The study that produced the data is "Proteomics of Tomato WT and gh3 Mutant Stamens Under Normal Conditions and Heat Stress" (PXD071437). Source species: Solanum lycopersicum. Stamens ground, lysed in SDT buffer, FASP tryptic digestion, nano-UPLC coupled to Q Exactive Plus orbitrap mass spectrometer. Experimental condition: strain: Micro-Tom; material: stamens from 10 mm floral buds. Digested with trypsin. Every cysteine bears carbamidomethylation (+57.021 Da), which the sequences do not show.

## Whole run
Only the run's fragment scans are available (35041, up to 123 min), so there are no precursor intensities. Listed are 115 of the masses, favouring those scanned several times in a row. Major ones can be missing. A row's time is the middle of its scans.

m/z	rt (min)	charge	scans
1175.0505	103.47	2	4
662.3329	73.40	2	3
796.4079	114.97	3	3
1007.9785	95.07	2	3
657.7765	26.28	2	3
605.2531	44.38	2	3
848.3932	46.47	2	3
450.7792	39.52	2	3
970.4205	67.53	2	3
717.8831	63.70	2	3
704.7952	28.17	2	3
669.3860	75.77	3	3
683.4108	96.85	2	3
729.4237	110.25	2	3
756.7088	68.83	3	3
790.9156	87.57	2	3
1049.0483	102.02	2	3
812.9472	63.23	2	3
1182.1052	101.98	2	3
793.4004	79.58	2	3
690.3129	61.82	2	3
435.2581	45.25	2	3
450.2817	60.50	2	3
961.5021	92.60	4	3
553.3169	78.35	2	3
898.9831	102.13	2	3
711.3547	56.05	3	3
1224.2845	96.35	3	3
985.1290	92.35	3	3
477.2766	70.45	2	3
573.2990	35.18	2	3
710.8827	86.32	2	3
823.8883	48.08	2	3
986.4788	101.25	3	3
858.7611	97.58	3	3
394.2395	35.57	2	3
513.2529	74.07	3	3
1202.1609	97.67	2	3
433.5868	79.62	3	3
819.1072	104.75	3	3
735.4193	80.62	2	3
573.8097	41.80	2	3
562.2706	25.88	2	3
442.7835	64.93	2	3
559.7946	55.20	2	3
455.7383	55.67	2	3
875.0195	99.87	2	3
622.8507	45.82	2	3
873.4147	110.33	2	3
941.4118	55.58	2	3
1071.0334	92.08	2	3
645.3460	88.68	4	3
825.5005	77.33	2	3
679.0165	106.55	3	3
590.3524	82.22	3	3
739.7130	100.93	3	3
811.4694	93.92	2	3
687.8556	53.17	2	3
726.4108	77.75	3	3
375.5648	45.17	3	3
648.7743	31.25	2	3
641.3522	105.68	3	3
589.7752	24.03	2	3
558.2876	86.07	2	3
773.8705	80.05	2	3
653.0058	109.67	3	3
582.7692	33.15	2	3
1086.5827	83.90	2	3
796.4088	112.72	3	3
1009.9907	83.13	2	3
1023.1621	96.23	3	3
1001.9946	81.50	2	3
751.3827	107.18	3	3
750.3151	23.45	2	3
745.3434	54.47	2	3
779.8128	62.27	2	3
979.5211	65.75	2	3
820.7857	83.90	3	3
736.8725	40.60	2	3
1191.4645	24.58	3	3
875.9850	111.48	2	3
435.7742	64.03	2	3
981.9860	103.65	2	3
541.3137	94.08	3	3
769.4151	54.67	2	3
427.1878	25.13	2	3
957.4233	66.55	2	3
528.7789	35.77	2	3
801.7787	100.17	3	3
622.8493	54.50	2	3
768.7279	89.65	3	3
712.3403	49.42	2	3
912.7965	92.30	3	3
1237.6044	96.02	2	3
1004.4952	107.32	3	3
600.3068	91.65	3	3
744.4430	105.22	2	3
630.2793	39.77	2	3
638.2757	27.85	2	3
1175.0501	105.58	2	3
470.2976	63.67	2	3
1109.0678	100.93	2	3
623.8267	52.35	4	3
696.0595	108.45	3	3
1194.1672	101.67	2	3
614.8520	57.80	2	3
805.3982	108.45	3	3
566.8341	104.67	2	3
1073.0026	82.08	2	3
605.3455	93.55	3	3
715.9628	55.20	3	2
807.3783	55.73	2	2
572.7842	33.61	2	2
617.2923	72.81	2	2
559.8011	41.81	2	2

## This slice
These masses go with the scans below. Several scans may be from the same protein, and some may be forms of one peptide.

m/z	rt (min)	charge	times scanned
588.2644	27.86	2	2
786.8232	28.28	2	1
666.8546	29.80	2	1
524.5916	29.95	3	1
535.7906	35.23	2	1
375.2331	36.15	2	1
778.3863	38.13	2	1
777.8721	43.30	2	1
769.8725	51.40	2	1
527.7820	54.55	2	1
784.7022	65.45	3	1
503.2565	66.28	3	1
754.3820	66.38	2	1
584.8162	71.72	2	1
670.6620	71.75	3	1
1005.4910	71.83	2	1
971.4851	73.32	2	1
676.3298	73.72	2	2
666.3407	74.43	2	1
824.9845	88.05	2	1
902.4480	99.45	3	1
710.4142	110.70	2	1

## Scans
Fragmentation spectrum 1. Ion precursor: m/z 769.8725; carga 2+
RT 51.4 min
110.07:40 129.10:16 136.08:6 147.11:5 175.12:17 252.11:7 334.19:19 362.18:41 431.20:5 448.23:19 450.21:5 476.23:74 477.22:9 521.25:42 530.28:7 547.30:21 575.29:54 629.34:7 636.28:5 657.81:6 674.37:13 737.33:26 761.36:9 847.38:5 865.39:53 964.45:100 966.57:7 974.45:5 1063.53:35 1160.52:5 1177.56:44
Leading candidate: (-17.03)-QLHNVVQTDAGSMR - secure, 99%
Source protein: Cupin type-1 domain-containing protein (LOC101257482, A0A3Q7H0U9)
Assigned peaks: H immonium at 110.07, y1 at 175.12, int HN at 252.11, a3 at 334.19, b3 at 362.18, a4 at 448.23, y4 at 450.21, b4 at 476.23, y5 at 521.25, a5 at 547.30, b5 at 575.29, y6 at 636.28, y12 2+ at 657.81, b6 at 674.37, y7 at 737.33, p-NH3 2+ at 761.36, y8-H2O at 847.38, y8 at 865.39, y9 at 964.45, y10 at 1063.53, y11 at 1177.56

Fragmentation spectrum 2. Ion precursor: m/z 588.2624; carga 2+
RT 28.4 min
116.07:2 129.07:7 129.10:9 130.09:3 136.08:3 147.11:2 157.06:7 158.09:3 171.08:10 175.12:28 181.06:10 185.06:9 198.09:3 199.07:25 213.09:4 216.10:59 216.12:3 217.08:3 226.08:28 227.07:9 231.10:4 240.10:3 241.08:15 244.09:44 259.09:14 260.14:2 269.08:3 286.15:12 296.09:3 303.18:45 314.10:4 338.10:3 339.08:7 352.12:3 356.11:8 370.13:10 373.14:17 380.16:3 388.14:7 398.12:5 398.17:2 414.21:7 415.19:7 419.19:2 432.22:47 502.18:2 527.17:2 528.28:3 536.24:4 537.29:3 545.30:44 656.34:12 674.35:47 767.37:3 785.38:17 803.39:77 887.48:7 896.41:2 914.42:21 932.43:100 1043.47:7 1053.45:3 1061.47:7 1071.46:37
Leading candidate: NEEEEIEQR - secure, 99%
Source protein: Cupin type-1 domain-containing protein (LOC101257482, A0A3Q7H0U9)
Assigned peaks: y1-NH3 at 158.09, y1 at 175.12, a2 at 216.10, b2-H2O at 226.08, b2-NH3 at 227.07, int EE-CO at 231.10, int EE-H2O at 241.08, b2 at 244.09, int EE at 259.09, y2-NH3 at 286.15, y2 at 303.18, b3-NH3 at 356.11, int EEE-H2O at 370.13, b3 at 373.14, int EEE at 388.14, y3-H2O at 414.21, y3-NH3 at 415.19, y3 at 432.22, b4 at 502.18, y4-NH3 at 528.28, y4 at 545.30, y5-H2O at 656.34, y5 at 674.35, y6-H2O at 785.38, y6 at 803.39, y7-H2O at 914.42, y7 at 932.43, y8-H2O at 1043.47, y8 at 1061.47

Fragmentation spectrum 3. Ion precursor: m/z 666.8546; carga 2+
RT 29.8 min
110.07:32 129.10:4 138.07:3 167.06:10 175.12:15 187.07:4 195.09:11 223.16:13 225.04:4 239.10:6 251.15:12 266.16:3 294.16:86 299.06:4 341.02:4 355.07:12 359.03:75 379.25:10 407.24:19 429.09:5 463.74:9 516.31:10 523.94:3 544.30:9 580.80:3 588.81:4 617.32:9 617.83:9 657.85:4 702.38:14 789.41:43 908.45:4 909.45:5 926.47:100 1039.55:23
Leading candidate: VGHIHSGELVER - secure, 99%
Source protein: Cupin type-1 domain-containing protein (LOC101257482, A0A3Q7H0U9)
Assigned peaks: H immonium at 110.07, a2 at 129.10, y1 at 175.12, int GE at 187.07, int GH at 195.09, int HI-CO at 223.16, int HI at 251.15, a3 at 266.16, b3 at 294.16, a4 at 379.25, b4 at 407.24, y8 2+ at 463.74, a5 at 516.31, b5 at 544.30, y10 2+ at 588.81, y11 2+ at 617.32, y11 2+ isotope at 617.83, p-H2O 2+ at 657.85, y6 at 702.38, y7 at 789.41, y8-H2O at 908.45, y8-NH3 at 909.45, y8 at 926.47, y9 at 1039.55

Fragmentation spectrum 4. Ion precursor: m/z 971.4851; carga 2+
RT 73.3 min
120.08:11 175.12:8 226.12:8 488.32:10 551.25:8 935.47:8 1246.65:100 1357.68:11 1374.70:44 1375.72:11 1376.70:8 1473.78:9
Leading candidate: GPANEVQPTLMNSDLLSR - probable, 90%
Source protein: Golgin candidate 6 (A0A3Q7IQD1)
Assigned peaks: y1 at 175.12, b3 at 226.12, y4 at 488.32, b6-NH3 at 551.25, y8 at 935.47, y11 at 1246.65, y12-NH3 at 1357.68, y12 at 1374.70, y13 at 1473.78

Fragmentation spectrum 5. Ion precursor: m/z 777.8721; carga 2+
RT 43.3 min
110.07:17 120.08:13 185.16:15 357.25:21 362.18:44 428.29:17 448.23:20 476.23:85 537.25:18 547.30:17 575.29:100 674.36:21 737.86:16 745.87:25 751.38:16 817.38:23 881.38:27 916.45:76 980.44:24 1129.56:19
Compared with scan 1, the neutral mass is about 16.00 Da heavier. The peaks in common include scan 1's b3, b4, b5 and b6. Moved by the same mass: that scan's y5 to 537.25, y8 to 881.38, y9 to 980.44.
Leading candidate: (-17.03)-QLHNVVQTDAGSM(+15.99)R - probable, 90%
Source protein: Cupin type-1 domain-containing protein (LOC101257482, A0A3Q7H0U9)
Assigned peaks: H immonium at 110.07, b3 at 362.18, a4 at 448.23, b4 at 476.23, y5 at 537.25, a5 at 547.30, b5 at 575.29, b6 at 674.36, p-CH4SO 2+ at 745.87, y8-CH4SO at 817.38, y8 at 881.38, y9-CH4SO at 916.45, y9 at 980.44, y11-CH4SO at 1129.56

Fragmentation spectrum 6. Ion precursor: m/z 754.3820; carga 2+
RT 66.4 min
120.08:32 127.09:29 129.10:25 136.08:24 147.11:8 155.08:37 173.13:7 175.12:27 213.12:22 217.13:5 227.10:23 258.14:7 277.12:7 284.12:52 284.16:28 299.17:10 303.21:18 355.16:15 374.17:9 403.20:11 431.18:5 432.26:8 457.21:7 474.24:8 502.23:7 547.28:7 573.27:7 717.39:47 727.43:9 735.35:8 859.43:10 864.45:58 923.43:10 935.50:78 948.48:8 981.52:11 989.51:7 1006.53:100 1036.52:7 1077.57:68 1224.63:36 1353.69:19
Leading candidate: GPEFAAAFGIDEKR - secure, 99%
Source protein: Cupin type-1 domain-containing protein (LOC101257482, A0A3Q7H0U9)
Assigned peaks: F immonium at 120.08, a2 at 127.09, b2 at 155.08, y1 at 175.12, int PE at 227.10, int EK at 258.14, int EF at 277.12, b3 at 284.12, y2 at 303.21, int PEF at 374.17, a4 at 403.20, b4 at 431.18, y3 at 432.26, b5 at 502.23, y4 at 547.28, b6 at 573.27, y6 at 717.39, y7 at 864.45, y8 at 935.50, y9-NH3 at 989.51, y9 at 1006.53, y10 at 1077.57, y11 at 1224.63, y12 at 1353.69

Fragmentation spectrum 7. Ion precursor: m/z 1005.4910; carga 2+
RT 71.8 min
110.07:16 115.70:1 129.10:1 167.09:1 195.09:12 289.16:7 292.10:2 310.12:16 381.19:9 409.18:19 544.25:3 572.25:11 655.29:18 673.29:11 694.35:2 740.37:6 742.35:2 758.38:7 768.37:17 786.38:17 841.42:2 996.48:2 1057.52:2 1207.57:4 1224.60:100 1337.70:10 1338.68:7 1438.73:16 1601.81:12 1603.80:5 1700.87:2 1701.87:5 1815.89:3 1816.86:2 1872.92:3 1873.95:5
Leading candidate: HGDVYTIPAGSAFYLENR - secure, 99%
Source protein: Cupin type-1 domain-containing protein (LOC101257482, A0A3Q7H0U9)
Assigned peaks: H immonium at 110.07, a2 at 167.09, b2 at 195.09, y2 at 289.16, b3-H2O at 292.10, b3 at 310.12, a4 at 381.19, b4 at 409.18, a5 at 544.25, b5 at 572.25, b6-H2O at 655.29, b6 at 673.29, y5 at 694.35, a7 at 758.38, b7-H2O at 768.37, b7 at 786.38, y6 at 841.42, p-H2O 2+ at 996.48, y11-NH3 at 1207.57, y11 at 1224.60, y12 at 1337.70, y13 at 1438.73, y14 at 1601.81, y15 at 1700.87, y16 at 1815.89, y17 at 1872.92

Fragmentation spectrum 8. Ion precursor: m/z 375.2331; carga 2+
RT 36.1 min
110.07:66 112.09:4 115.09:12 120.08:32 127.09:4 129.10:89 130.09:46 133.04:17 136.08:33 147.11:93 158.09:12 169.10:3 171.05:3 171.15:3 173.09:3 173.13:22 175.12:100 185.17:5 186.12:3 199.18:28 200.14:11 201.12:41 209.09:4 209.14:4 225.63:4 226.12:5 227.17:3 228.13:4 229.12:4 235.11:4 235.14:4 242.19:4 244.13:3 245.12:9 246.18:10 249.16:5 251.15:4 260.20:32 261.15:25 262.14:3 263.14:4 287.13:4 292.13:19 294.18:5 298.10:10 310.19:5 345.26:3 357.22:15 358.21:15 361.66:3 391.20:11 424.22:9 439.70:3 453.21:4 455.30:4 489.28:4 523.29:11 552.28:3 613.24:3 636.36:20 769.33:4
Leading candidate: no confident match

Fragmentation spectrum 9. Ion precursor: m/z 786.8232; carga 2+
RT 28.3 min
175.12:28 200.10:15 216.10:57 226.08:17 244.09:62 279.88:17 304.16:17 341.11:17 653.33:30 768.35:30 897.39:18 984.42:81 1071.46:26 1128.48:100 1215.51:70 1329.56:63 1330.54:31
Leading candidate: NENSGSSEDSYVER - secure, 99%
Source protein: Golgin candidate 6 (A0A3Q7IQD1)
Assigned peaks: y1 at 175.12, a2 at 216.10, b2-H2O at 226.08, b2 at 244.09, y2 at 304.16, b3-NH3 at 341.11, y5 at 653.33, y6 at 768.35, y7 at 897.39, y8 at 984.42, y9 at 1071.46, y10 at 1128.48, y11 at 1215.51, y12 at 1329.56

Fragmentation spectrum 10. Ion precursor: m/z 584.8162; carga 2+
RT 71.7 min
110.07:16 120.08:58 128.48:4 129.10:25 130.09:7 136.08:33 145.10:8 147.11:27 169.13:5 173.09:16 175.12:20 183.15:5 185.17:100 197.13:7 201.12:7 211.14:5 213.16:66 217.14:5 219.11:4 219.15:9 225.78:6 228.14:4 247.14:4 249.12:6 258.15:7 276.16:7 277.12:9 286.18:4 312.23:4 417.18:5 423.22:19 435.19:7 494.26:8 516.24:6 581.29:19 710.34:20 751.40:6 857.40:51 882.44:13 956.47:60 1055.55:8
Leading candidate: IVVFESAFEK - secure, 99%
Source protein: Golgin candidate 6 (A0A3Q7IQD1)
Assigned peaks: F immonium at 120.08, y1-H2O at 129.10, y1-NH3 at 130.09, y1 at 147.11, a2 at 185.17, b2 at 213.16, int AF at 219.11, int VF-CO at 219.15, int VF at 247.14, int FE-CO at 249.12, y2-H2O at 258.15, y2 at 276.16, int FE at 277.12, b3 at 312.23, y3 at 423.22, int FESA at 435.19, y4 at 494.26, y5 at 581.29, y6 at 710.34, y7 at 857.40, y8 at 956.47, y9 at 1055.55

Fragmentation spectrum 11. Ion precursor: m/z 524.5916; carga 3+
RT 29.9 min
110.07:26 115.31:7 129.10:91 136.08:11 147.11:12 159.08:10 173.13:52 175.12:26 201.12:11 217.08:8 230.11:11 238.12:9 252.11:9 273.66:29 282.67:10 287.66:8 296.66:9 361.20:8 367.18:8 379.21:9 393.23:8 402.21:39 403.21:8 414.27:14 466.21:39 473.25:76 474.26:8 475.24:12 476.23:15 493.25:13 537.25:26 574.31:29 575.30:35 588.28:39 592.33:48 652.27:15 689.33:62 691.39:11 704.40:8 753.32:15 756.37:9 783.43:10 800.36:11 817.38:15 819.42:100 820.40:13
Compared with scan 5, the neutral mass is about 17.02 Da heavier. The peaks in common include scan 5's y5. Moved by the same mass: that scan's b3 to 379.21, b4 to 493.25, b5 to 592.33, b6 to 691.39.
Leading candidate: QLHNVVQTDAGSM(+15.99)R - secure, 99%
Source protein: Cupin type-1 domain-containing protein (LOC101257482, A0A3Q7H0U9)
Assigned peaks: H immonium at 110.07, y1 at 175.12, b4-H2O 2+ at 238.12, b5-H2O 2+ at 287.66, b5 2+ at 296.66, b3-H2O at 361.20, b3 at 379.21, y4-CH4SO at 402.21, y4 at 466.21, y5-CH4SO at 473.25, b4-H2O at 475.24, b4-NH3 at 476.23, b4 at 493.25, y5 at 537.25, b5-H2O at 574.31, b5-NH3 at 575.30, y11-H2O 2+ at 588.28, b5 at 592.33, y6 at 652.27, y7-CH4SO at 689.33, b6 at 691.39, y7 at 753.32

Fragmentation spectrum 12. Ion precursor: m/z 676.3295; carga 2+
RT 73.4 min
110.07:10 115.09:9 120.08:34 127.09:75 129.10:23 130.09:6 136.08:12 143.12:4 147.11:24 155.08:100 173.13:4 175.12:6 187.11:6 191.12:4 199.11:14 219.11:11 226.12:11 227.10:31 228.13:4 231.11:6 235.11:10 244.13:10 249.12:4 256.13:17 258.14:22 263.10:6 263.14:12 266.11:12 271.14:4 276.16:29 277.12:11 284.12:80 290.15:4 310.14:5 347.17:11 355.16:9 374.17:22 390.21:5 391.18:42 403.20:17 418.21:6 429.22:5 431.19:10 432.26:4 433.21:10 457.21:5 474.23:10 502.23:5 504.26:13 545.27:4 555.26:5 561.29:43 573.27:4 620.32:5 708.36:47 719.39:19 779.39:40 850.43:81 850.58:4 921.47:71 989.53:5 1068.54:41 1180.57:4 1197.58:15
Compared with scan 6, this peptide measures about 156.10 Da lighter. The peaks in common include that scan's b2, b3, b4 and b5. Shifted by that mass: that scan's y2 to 147.11 (y1 here), y3 to 276.16 (y2 here), y4 to 391.18 (y3 here), y6 to 561.29 (y5 here), y7 to 708.36 (y6 here).
Leading candidate: GPEFAAAFGIDEK - secure, 99%
Source protein: Cupin type-1 domain-containing protein (LOC101257482, A0A3Q7H0U9)
Assigned peaks: F immonium at 120.08, a2 at 127.09, y1-H2O at 129.10, y1-NH3 at 130.09, y1 at 147.11, b2 at 155.08, int FA-CO at 191.12, int PE-CO at 199.11, int FA at 219.11, int PE at 227.10, int EF-CO at 249.12, a3 at 256.13, y2-H2O at 258.14, b3-H2O at 266.11, y2 at 276.16, int EF at 277.12, b3 at 284.12, int FAA at 290.15, int PEF at 374.17, y3 at 391.18, a4 at 403.20, b4 at 431.19, int FGID at 433.21, a5 at 474.23, b5 at 502.23, y4 at 504.26, b6-H2O at 555.26, y5 at 561.29, y6 at 708.36, y7 at 779.39, y8 at 850.43, y9 at 921.47, y10 at 1068.54, y11 at 1197.58

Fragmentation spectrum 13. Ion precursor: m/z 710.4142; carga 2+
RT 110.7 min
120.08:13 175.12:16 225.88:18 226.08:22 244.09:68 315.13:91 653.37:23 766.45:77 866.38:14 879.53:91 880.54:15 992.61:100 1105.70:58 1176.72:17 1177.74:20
Leading candidate: NEALLLLTYLTR - secure, 99%
Source protein: Golgin candidate 6 (A0A3Q7IQD1)
Assigned peaks: y1 at 175.12, b2-H2O at 226.08, b2 at 244.09, b3 at 315.13, y5 at 653.37, y6 at 766.45, y7 at 879.53, y8 at 992.61, y9 at 1105.70, y10 at 1176.72

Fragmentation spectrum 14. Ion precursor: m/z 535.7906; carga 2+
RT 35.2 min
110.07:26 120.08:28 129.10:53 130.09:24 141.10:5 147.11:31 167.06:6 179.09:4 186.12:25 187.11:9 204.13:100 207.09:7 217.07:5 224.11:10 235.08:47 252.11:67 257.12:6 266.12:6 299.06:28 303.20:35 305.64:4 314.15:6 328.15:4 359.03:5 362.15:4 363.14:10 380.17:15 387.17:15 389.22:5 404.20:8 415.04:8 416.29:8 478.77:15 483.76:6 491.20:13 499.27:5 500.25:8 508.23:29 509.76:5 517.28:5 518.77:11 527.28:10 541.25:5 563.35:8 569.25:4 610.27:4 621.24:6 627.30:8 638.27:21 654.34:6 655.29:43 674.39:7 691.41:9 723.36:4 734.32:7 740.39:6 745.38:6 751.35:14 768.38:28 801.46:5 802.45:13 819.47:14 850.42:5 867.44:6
Leading candidate: NHQQFLVGK - secure, 99%
Source protein: Cupin type-1 domain-containing protein (LOC101257482, A0A3Q7H0U9)
Assigned peaks: H immonium at 110.07, F immonium at 120.08, y1-H2O at 129.10, y1-NH3 at 130.09, y1 at 147.11, y2-H2O at 186.12, y2-NH3 at 187.11, y2 at 204.13, a2 at 224.11, b2-NH3 at 235.08, b2 at 252.11, int QQ at 257.12, int HQ at 266.12, y3 at 303.20, b5 2+ at 328.15, b3-H2O at 362.15, b3-NH3 at 363.14, b3 at 380.17, int QFL at 389.22, int QQF at 404.20, y4 at 416.29, y8 2+ at 478.77, b4-NH3 at 491.20, b4 at 508.23, int QQFL at 517.28, p-NH3 2+ at 527.28, int HQQF at 541.25, y5 at 563.35, a5 at 627.30, b5-NH3 at 638.27, b5 at 655.29, y6-NH3 at 674.39, y6 at 691.41, a6 at 740.39, b6-NH3 at 751.35, b6 at 768.38, y7-NH3 at 802.45, y7 at 819.47, b7-NH3 at 850.42, b7 at 867.44

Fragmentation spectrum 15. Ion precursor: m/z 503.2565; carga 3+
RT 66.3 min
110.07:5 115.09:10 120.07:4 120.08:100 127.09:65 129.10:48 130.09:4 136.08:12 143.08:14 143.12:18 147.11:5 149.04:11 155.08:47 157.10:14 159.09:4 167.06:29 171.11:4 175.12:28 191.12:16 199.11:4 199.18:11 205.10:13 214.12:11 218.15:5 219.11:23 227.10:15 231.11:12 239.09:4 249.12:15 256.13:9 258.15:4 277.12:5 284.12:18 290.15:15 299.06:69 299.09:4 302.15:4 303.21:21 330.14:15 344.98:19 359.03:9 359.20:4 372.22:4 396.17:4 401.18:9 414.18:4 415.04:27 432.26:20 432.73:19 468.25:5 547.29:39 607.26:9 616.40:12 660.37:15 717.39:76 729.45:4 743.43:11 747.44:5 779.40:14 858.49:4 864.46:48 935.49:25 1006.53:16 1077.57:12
Same neutral mass as scan 6, in a different charge state and at about the same time. Shared peaks include that scan's y2, y3, y4, y6, y7, y8, y9 and y10.
Leading candidate: GPEFAAAFGIDEKR - secure, 99%
Source protein: Cupin type-1 domain-containing protein (LOC101257482, A0A3Q7H0U9)
Assigned peaks: int AA-CO at 115.09, F immonium at 120.08, a2 at 127.09, int AA at 143.08, int GI-CO at 143.12, b2 at 155.08, int GI at 171.11, y1 at 175.12, int FA-CO at 191.12, int PE-CO at 199.11, int FG at 205.10, int AAA at 214.12, int FA at 219.11, int PE at 227.10, int EF-CO at 249.12, a3 at 256.13, int EK at 258.15, int EF at 277.12, b3 at 284.12, int FAA at 290.15, y2 at 303.21, y6 2+ at 359.20, y3 at 432.26, y7 2+ at 432.73, y8 2+ at 468.25, y4 at 547.29, y5 at 660.37, y6 at 717.39, y7 at 864.46, y8 at 935.49, y9 at 1006.53, y10 at 1077.57

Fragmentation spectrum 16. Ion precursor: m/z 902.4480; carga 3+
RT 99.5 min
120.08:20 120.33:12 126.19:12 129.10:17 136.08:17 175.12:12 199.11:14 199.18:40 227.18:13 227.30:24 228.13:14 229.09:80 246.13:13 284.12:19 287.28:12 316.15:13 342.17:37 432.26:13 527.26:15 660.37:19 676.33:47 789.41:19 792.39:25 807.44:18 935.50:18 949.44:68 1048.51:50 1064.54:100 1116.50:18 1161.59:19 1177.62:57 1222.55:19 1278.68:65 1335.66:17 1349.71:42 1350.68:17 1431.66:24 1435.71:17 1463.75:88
Leading candidate: EEALKESEAELSDLLVCLGQEQSK - probable, 90%
Source protein: Golgin candidate 6 (A0A3Q7IQD1)
Assigned peaks: y1-H2O at 129.10, y4 2+ at 246.13, int LSD at 316.15, y6 at 676.33, y7 at 789.41, y8 at 949.44, y9 at 1048.51, b10 at 1116.50, y10 at 1161.59, b13 at 1431.66

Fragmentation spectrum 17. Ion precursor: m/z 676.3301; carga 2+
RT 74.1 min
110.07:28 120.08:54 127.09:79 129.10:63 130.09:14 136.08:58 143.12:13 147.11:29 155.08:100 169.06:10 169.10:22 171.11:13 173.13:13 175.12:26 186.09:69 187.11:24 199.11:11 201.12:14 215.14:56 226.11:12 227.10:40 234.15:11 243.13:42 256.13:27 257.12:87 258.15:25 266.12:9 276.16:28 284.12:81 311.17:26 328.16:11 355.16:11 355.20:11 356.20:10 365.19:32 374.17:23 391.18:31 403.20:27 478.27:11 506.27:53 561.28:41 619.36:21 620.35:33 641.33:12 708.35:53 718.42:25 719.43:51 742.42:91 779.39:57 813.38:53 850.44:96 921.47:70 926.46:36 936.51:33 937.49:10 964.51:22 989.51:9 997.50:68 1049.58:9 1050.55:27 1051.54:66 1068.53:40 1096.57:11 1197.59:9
Same precursor as scan 12. Shared peaks include scan 12's y3, y5, y6, y7, y8, y9, y10 and y11.
Leading candidate: GPEFAAAFGIDEK - secure, 99%
Source protein: Cupin type-1 domain-containing protein (LOC101257482, A0A3Q7H0U9)
Assigned peaks: F immonium at 120.08, a2 at 127.09, y1-H2O at 129.10, y1-NH3 at 130.09, y1 at 147.11, b2 at 155.08, a3 at 256.13, y2-H2O at 258.15, b3-H2O at 266.12, y2 at 276.16, b3 at 284.12, int PEF at 374.17, y3 at 391.18, y5 at 561.28, y6 at 708.35, y7 at 779.39, y8 at 850.44, y9 at 921.47, y10 at 1068.53, y11 at 1197.59
Another precursor seems to contribute: ANAVALGDYLMSK, charge 2, m/z 676.85; its peaks: b2 at 186.09, y2 at 234.15, b3 at 257.12, b4 at 356.20, y3 at 365.19, y4 at 478.27, y5 at 641.33, y7 at 813.38, y8 at 926.46, y9 at 997.50, y10 at 1096.57

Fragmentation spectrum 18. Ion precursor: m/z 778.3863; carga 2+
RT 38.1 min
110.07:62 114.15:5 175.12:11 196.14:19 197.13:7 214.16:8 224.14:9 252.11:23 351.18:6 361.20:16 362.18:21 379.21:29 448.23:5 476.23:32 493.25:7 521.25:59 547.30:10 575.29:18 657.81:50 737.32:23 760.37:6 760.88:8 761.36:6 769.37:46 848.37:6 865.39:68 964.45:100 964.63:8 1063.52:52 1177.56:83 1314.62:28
Compared with scan 11, this peptide measures about 15.99 Da lighter. Recurring here: scan 11's b3, b4 and y1. Shifted by that mass: that scan's y5 to 521.25, y7 to 737.32.
Leading candidate: QLHNVVQTDAGSMR - secure, 99%
Source protein: Cupin type-1 domain-containing protein (LOC101257482, A0A3Q7H0U9)
Assigned peaks: H immonium at 110.07, y1 at 175.12, a2 at 214.16, b2-H2O at 224.14, int HN at 252.11, int HNV at 351.18, b3-H2O at 361.20, b3-NH3 at 362.18, b3 at 379.21, b4-NH3 at 476.23, b4 at 493.25, y5 at 521.25, b5-NH3 at 575.29, y12 2+ at 657.81, y7 at 737.32, p-H2O 2+ at 769.37, y8 at 865.39, y9 at 964.45, y10 at 1063.52, y11 at 1177.56, y12 at 1314.62

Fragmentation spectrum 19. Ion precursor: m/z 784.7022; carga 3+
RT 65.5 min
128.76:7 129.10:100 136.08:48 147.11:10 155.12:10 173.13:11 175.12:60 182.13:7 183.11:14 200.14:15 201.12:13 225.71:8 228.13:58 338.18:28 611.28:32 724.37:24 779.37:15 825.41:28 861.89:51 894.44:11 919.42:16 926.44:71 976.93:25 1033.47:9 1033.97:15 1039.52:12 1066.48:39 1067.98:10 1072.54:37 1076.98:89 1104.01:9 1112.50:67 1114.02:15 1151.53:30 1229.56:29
Leading candidate: unidentified

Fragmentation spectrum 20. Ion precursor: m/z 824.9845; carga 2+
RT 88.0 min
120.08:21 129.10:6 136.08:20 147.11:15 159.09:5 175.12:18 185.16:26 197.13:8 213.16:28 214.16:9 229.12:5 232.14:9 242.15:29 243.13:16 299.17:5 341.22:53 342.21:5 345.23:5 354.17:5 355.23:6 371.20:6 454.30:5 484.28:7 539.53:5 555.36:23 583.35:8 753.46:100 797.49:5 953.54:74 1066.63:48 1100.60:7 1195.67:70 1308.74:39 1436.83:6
Leading candidate: VLQIELEAPTPILGR - secure, 99%
Source protein: Golgin candidate 6 (A0A3Q7IQD1)
Assigned peaks: y1 at 175.12, a2 at 185.16, b2 at 213.16, int LQ-CO at 214.16, y2 at 232.14, int LQ at 242.15, int IE at 243.13, b3 at 341.22, y3 at 345.23, int LQI at 355.23, int QIE at 371.20, b4 at 454.30, int LQIE at 484.28, y5 at 555.36, b5 at 583.35, y7 at 753.46, y9 at 953.54, y10 at 1066.63, y11 at 1195.67

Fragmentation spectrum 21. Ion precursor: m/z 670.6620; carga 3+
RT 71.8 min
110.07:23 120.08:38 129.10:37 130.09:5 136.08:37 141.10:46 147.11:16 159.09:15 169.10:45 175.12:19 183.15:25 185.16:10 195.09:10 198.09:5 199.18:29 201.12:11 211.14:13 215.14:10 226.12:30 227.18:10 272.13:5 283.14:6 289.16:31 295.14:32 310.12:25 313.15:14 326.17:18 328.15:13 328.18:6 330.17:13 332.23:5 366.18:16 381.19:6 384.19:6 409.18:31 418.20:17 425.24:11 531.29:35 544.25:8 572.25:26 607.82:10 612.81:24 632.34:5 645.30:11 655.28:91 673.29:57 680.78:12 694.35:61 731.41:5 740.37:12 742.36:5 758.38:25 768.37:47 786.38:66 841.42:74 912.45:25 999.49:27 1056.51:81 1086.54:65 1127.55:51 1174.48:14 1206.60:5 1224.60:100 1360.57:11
The same neutral mass as scan 7, in a different charge state and at about the same time. The peaks in common include that scan's b4, b5, b6, b7, y2, y5, y6 and y11.
Leading candidate: HGDVYTIPAGSAFYLENR - secure, 99%
Source protein: Cupin type-1 domain-containing protein (LOC101257482, A0A3Q7H0U9)
Assigned peaks: H immonium at 110.07, F immonium at 120.08, Y immonium at 136.08, int PA-CO at 141.10, int PA at 169.10, y1 at 175.12, int IP-CO at 183.15, b2 at 195.09, int IP at 211.14, int TI at 215.14, int PAG at 226.12, y2-NH3 at 272.13, y2 at 289.16, b3 at 310.12, int PAGS at 313.15, b6-H2O 2+ at 328.15, a4 at 381.19, int PAGSA at 384.19, b4 at 409.18, y3 at 418.20, y4 at 531.29, a5 at 544.25, b5 at 572.25, y11 2+ at 612.81, a6 at 645.30, b6-H2O at 655.28, b6 at 673.29, y5 at 694.35, a7 at 758.38, b7-H2O at 768.37, b7 at 786.38, y6 at 841.42, y7 at 912.45, y8 at 999.49, y9 at 1056.51, y10 at 1127.55, y11-H2O at 1206.60, y11 at 1224.60

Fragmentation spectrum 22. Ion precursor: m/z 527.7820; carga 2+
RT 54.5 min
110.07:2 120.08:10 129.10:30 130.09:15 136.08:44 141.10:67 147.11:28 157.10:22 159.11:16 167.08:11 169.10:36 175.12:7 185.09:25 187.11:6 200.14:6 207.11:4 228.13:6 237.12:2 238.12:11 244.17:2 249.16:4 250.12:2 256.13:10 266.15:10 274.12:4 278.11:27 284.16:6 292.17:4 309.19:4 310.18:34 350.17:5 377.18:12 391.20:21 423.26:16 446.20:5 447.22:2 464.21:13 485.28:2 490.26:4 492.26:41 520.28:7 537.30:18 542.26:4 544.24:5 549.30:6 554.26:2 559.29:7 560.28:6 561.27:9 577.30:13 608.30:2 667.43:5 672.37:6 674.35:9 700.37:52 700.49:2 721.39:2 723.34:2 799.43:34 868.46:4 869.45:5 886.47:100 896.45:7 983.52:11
Leading candidate: APSVYNLYK - secure, 99%
Source protein: Cupin type-1 domain-containing protein (LOC101257482, A0A3Q7H0U9)
Assigned peaks: y1-H2O at 129.10, y1-NH3 at 130.09, Y immonium at 136.08, a2 at 141.10, y1 at 147.11, int PS-CO at 157.10, int SV-CO at 159.11, int PS-H2O at 167.08, b2 at 169.10, int PS at 185.09, int SV at 187.11, a3 at 228.13, b3-H2O at 238.12, int YN-CO at 250.12, b3 at 256.13, int PSV-H2O at 266.15, int YN at 278.11, int PSV at 284.16, y2-H2O at 292.17, y2 at 310.18, int SVY at 350.17, int VYN at 377.18, int YNL at 391.20, y3 at 423.26, int PSVY at 447.22, int SVYN at 464.21, int VYNL at 490.26, y8 2+ at 492.26, y4-NH3 at 520.28, y4 at 537.30, int YNLY at 554.26, int PSVYN at 561.27, int PSVYNL at 674.35, y5 at 700.37, y6 at 799.43, y7-H2O at 868.46, y7-NH3 at 869.45, y7 at 886.47, y8 at 983.52

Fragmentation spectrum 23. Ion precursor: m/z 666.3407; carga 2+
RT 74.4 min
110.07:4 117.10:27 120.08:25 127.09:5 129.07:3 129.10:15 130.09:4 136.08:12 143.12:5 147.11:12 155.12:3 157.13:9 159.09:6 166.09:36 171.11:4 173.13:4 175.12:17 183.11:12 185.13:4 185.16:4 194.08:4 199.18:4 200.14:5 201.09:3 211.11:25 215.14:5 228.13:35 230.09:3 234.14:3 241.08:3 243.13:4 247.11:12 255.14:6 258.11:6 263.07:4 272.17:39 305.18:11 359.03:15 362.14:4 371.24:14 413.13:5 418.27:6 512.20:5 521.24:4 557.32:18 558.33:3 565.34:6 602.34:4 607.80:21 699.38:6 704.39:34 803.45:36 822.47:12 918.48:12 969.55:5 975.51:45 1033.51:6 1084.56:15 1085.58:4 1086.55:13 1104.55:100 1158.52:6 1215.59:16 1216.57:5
Leading candidate: VQEGDVFWVPR - secure, 99%
Source protein: Cupin type-1 domain-containing protein (LOC101257482, A0A3Q7H0U9)
Assigned peaks: F immonium at 120.08, W immonium at 159.09, y1 at 175.12, a2 at 200.14, b2-NH3 at 211.11, b2 at 228.13, y2-NH3 at 255.14, int QE at 258.11, y2 at 272.17, y3 at 371.24, b5-NH3 at 512.20, y4 at 557.32, y10-H2O 2+ at 607.80, y5 at 704.39, y6 at 803.45, y7 at 918.48, y8 at 975.51, y9 at 1104.55

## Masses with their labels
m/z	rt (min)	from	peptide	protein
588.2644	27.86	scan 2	NEEEEIEQR	Cupin type-1 domain-containing protein (A0A3Q7H0U9)
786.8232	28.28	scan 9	NENSGSSEDSYVER	Golgin candidate 6 (A0A3Q7IQD1)
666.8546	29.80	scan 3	VGHIHSGELVER	Cupin type-1 domain-containing protein (A0A3Q7H0U9)
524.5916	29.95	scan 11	QLHNVVQTDAGSM(+15.99)R	Cupin type-1 domain-containing protein (A0A3Q7H0U9)
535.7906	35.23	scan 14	NHQQFLVGK	Cupin type-1 domain-containing protein (A0A3Q7H0U9)
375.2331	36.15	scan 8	not assigned	-
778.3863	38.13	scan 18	QLHNVVQTDAGSMR	Cupin type-1 domain-containing protein (A0A3Q7H0U9)
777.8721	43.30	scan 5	(-17.03)-QLHNVVQTDAGSM(+15.99)R	Cupin type-1 domain-containing protein (A0A3Q7H0U9)
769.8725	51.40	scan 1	(-17.03)-QLHNVVQTDAGSMR	Cupin type-1 domain-containing protein (A0A3Q7H0U9)
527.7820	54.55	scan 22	APSVYNLYK	Cupin type-1 domain-containing protein (A0A3Q7H0U9)
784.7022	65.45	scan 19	not assigned	-
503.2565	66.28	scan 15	GPEFAAAFGIDEKR	Cupin type-1 domain-containing protein (A0A3Q7H0U9)
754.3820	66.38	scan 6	GPEFAAAFGIDEKR	Cupin type-1 domain-containing protein (A0A3Q7H0U9)
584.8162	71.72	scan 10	IVVFESAFEK	Golgin candidate 6 (A0A3Q7IQD1)
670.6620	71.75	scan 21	HGDVYTIPAGSAFYLENR	Cupin type-1 domain-containing protein (A0A3Q7H0U9)
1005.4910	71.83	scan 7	HGDVYTIPAGSAFYLENR	Cupin type-1 domain-containing protein (A0A3Q7H0U9)
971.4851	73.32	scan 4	GPANEVQPTLMNSDLLSR	Golgin candidate 6 (A0A3Q7IQD1)
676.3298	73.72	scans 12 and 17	GPEFAAAFGIDEK	Cupin type-1 domain-containing protein (A0A3Q7H0U9)
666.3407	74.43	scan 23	VQEGDVFWVPR	Cupin type-1 domain-containing protein (A0A3Q7H0U9)
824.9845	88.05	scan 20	VLQIELEAPTPILGR	Golgin candidate 6 (A0A3Q7IQD1)
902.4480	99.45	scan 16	EEALKESEAELSDLLVCLGQEQSK	Golgin candidate 6 (A0A3Q7IQD1)
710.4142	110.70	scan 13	NEALLLLTYLTR	Golgin candidate 6 (A0A3Q7IQD1)

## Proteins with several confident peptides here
- Scans 1, 2, 3, 5, 6, 7, 11, 12, 14, 15, 17, 18, 21, 22 and 23: 9 peptides of Cupin type-1 domain-containing protein (LOC101257482, A0A3Q7H0U9). These scans cover residues 25-33, 44-57, 106-117, 121-138, 277-285, 362-372, 398-406 and 415-428 of its 481 residues.
- Scans 4, 9, 10, 13, 16 and 20: 6 peptides of Golgin candidate 6 (A0A3Q7IQD1). These scans cover residues 17-30, 106-123, 187-198, 206-215, 407-421 and 777-800 of its 839 residues.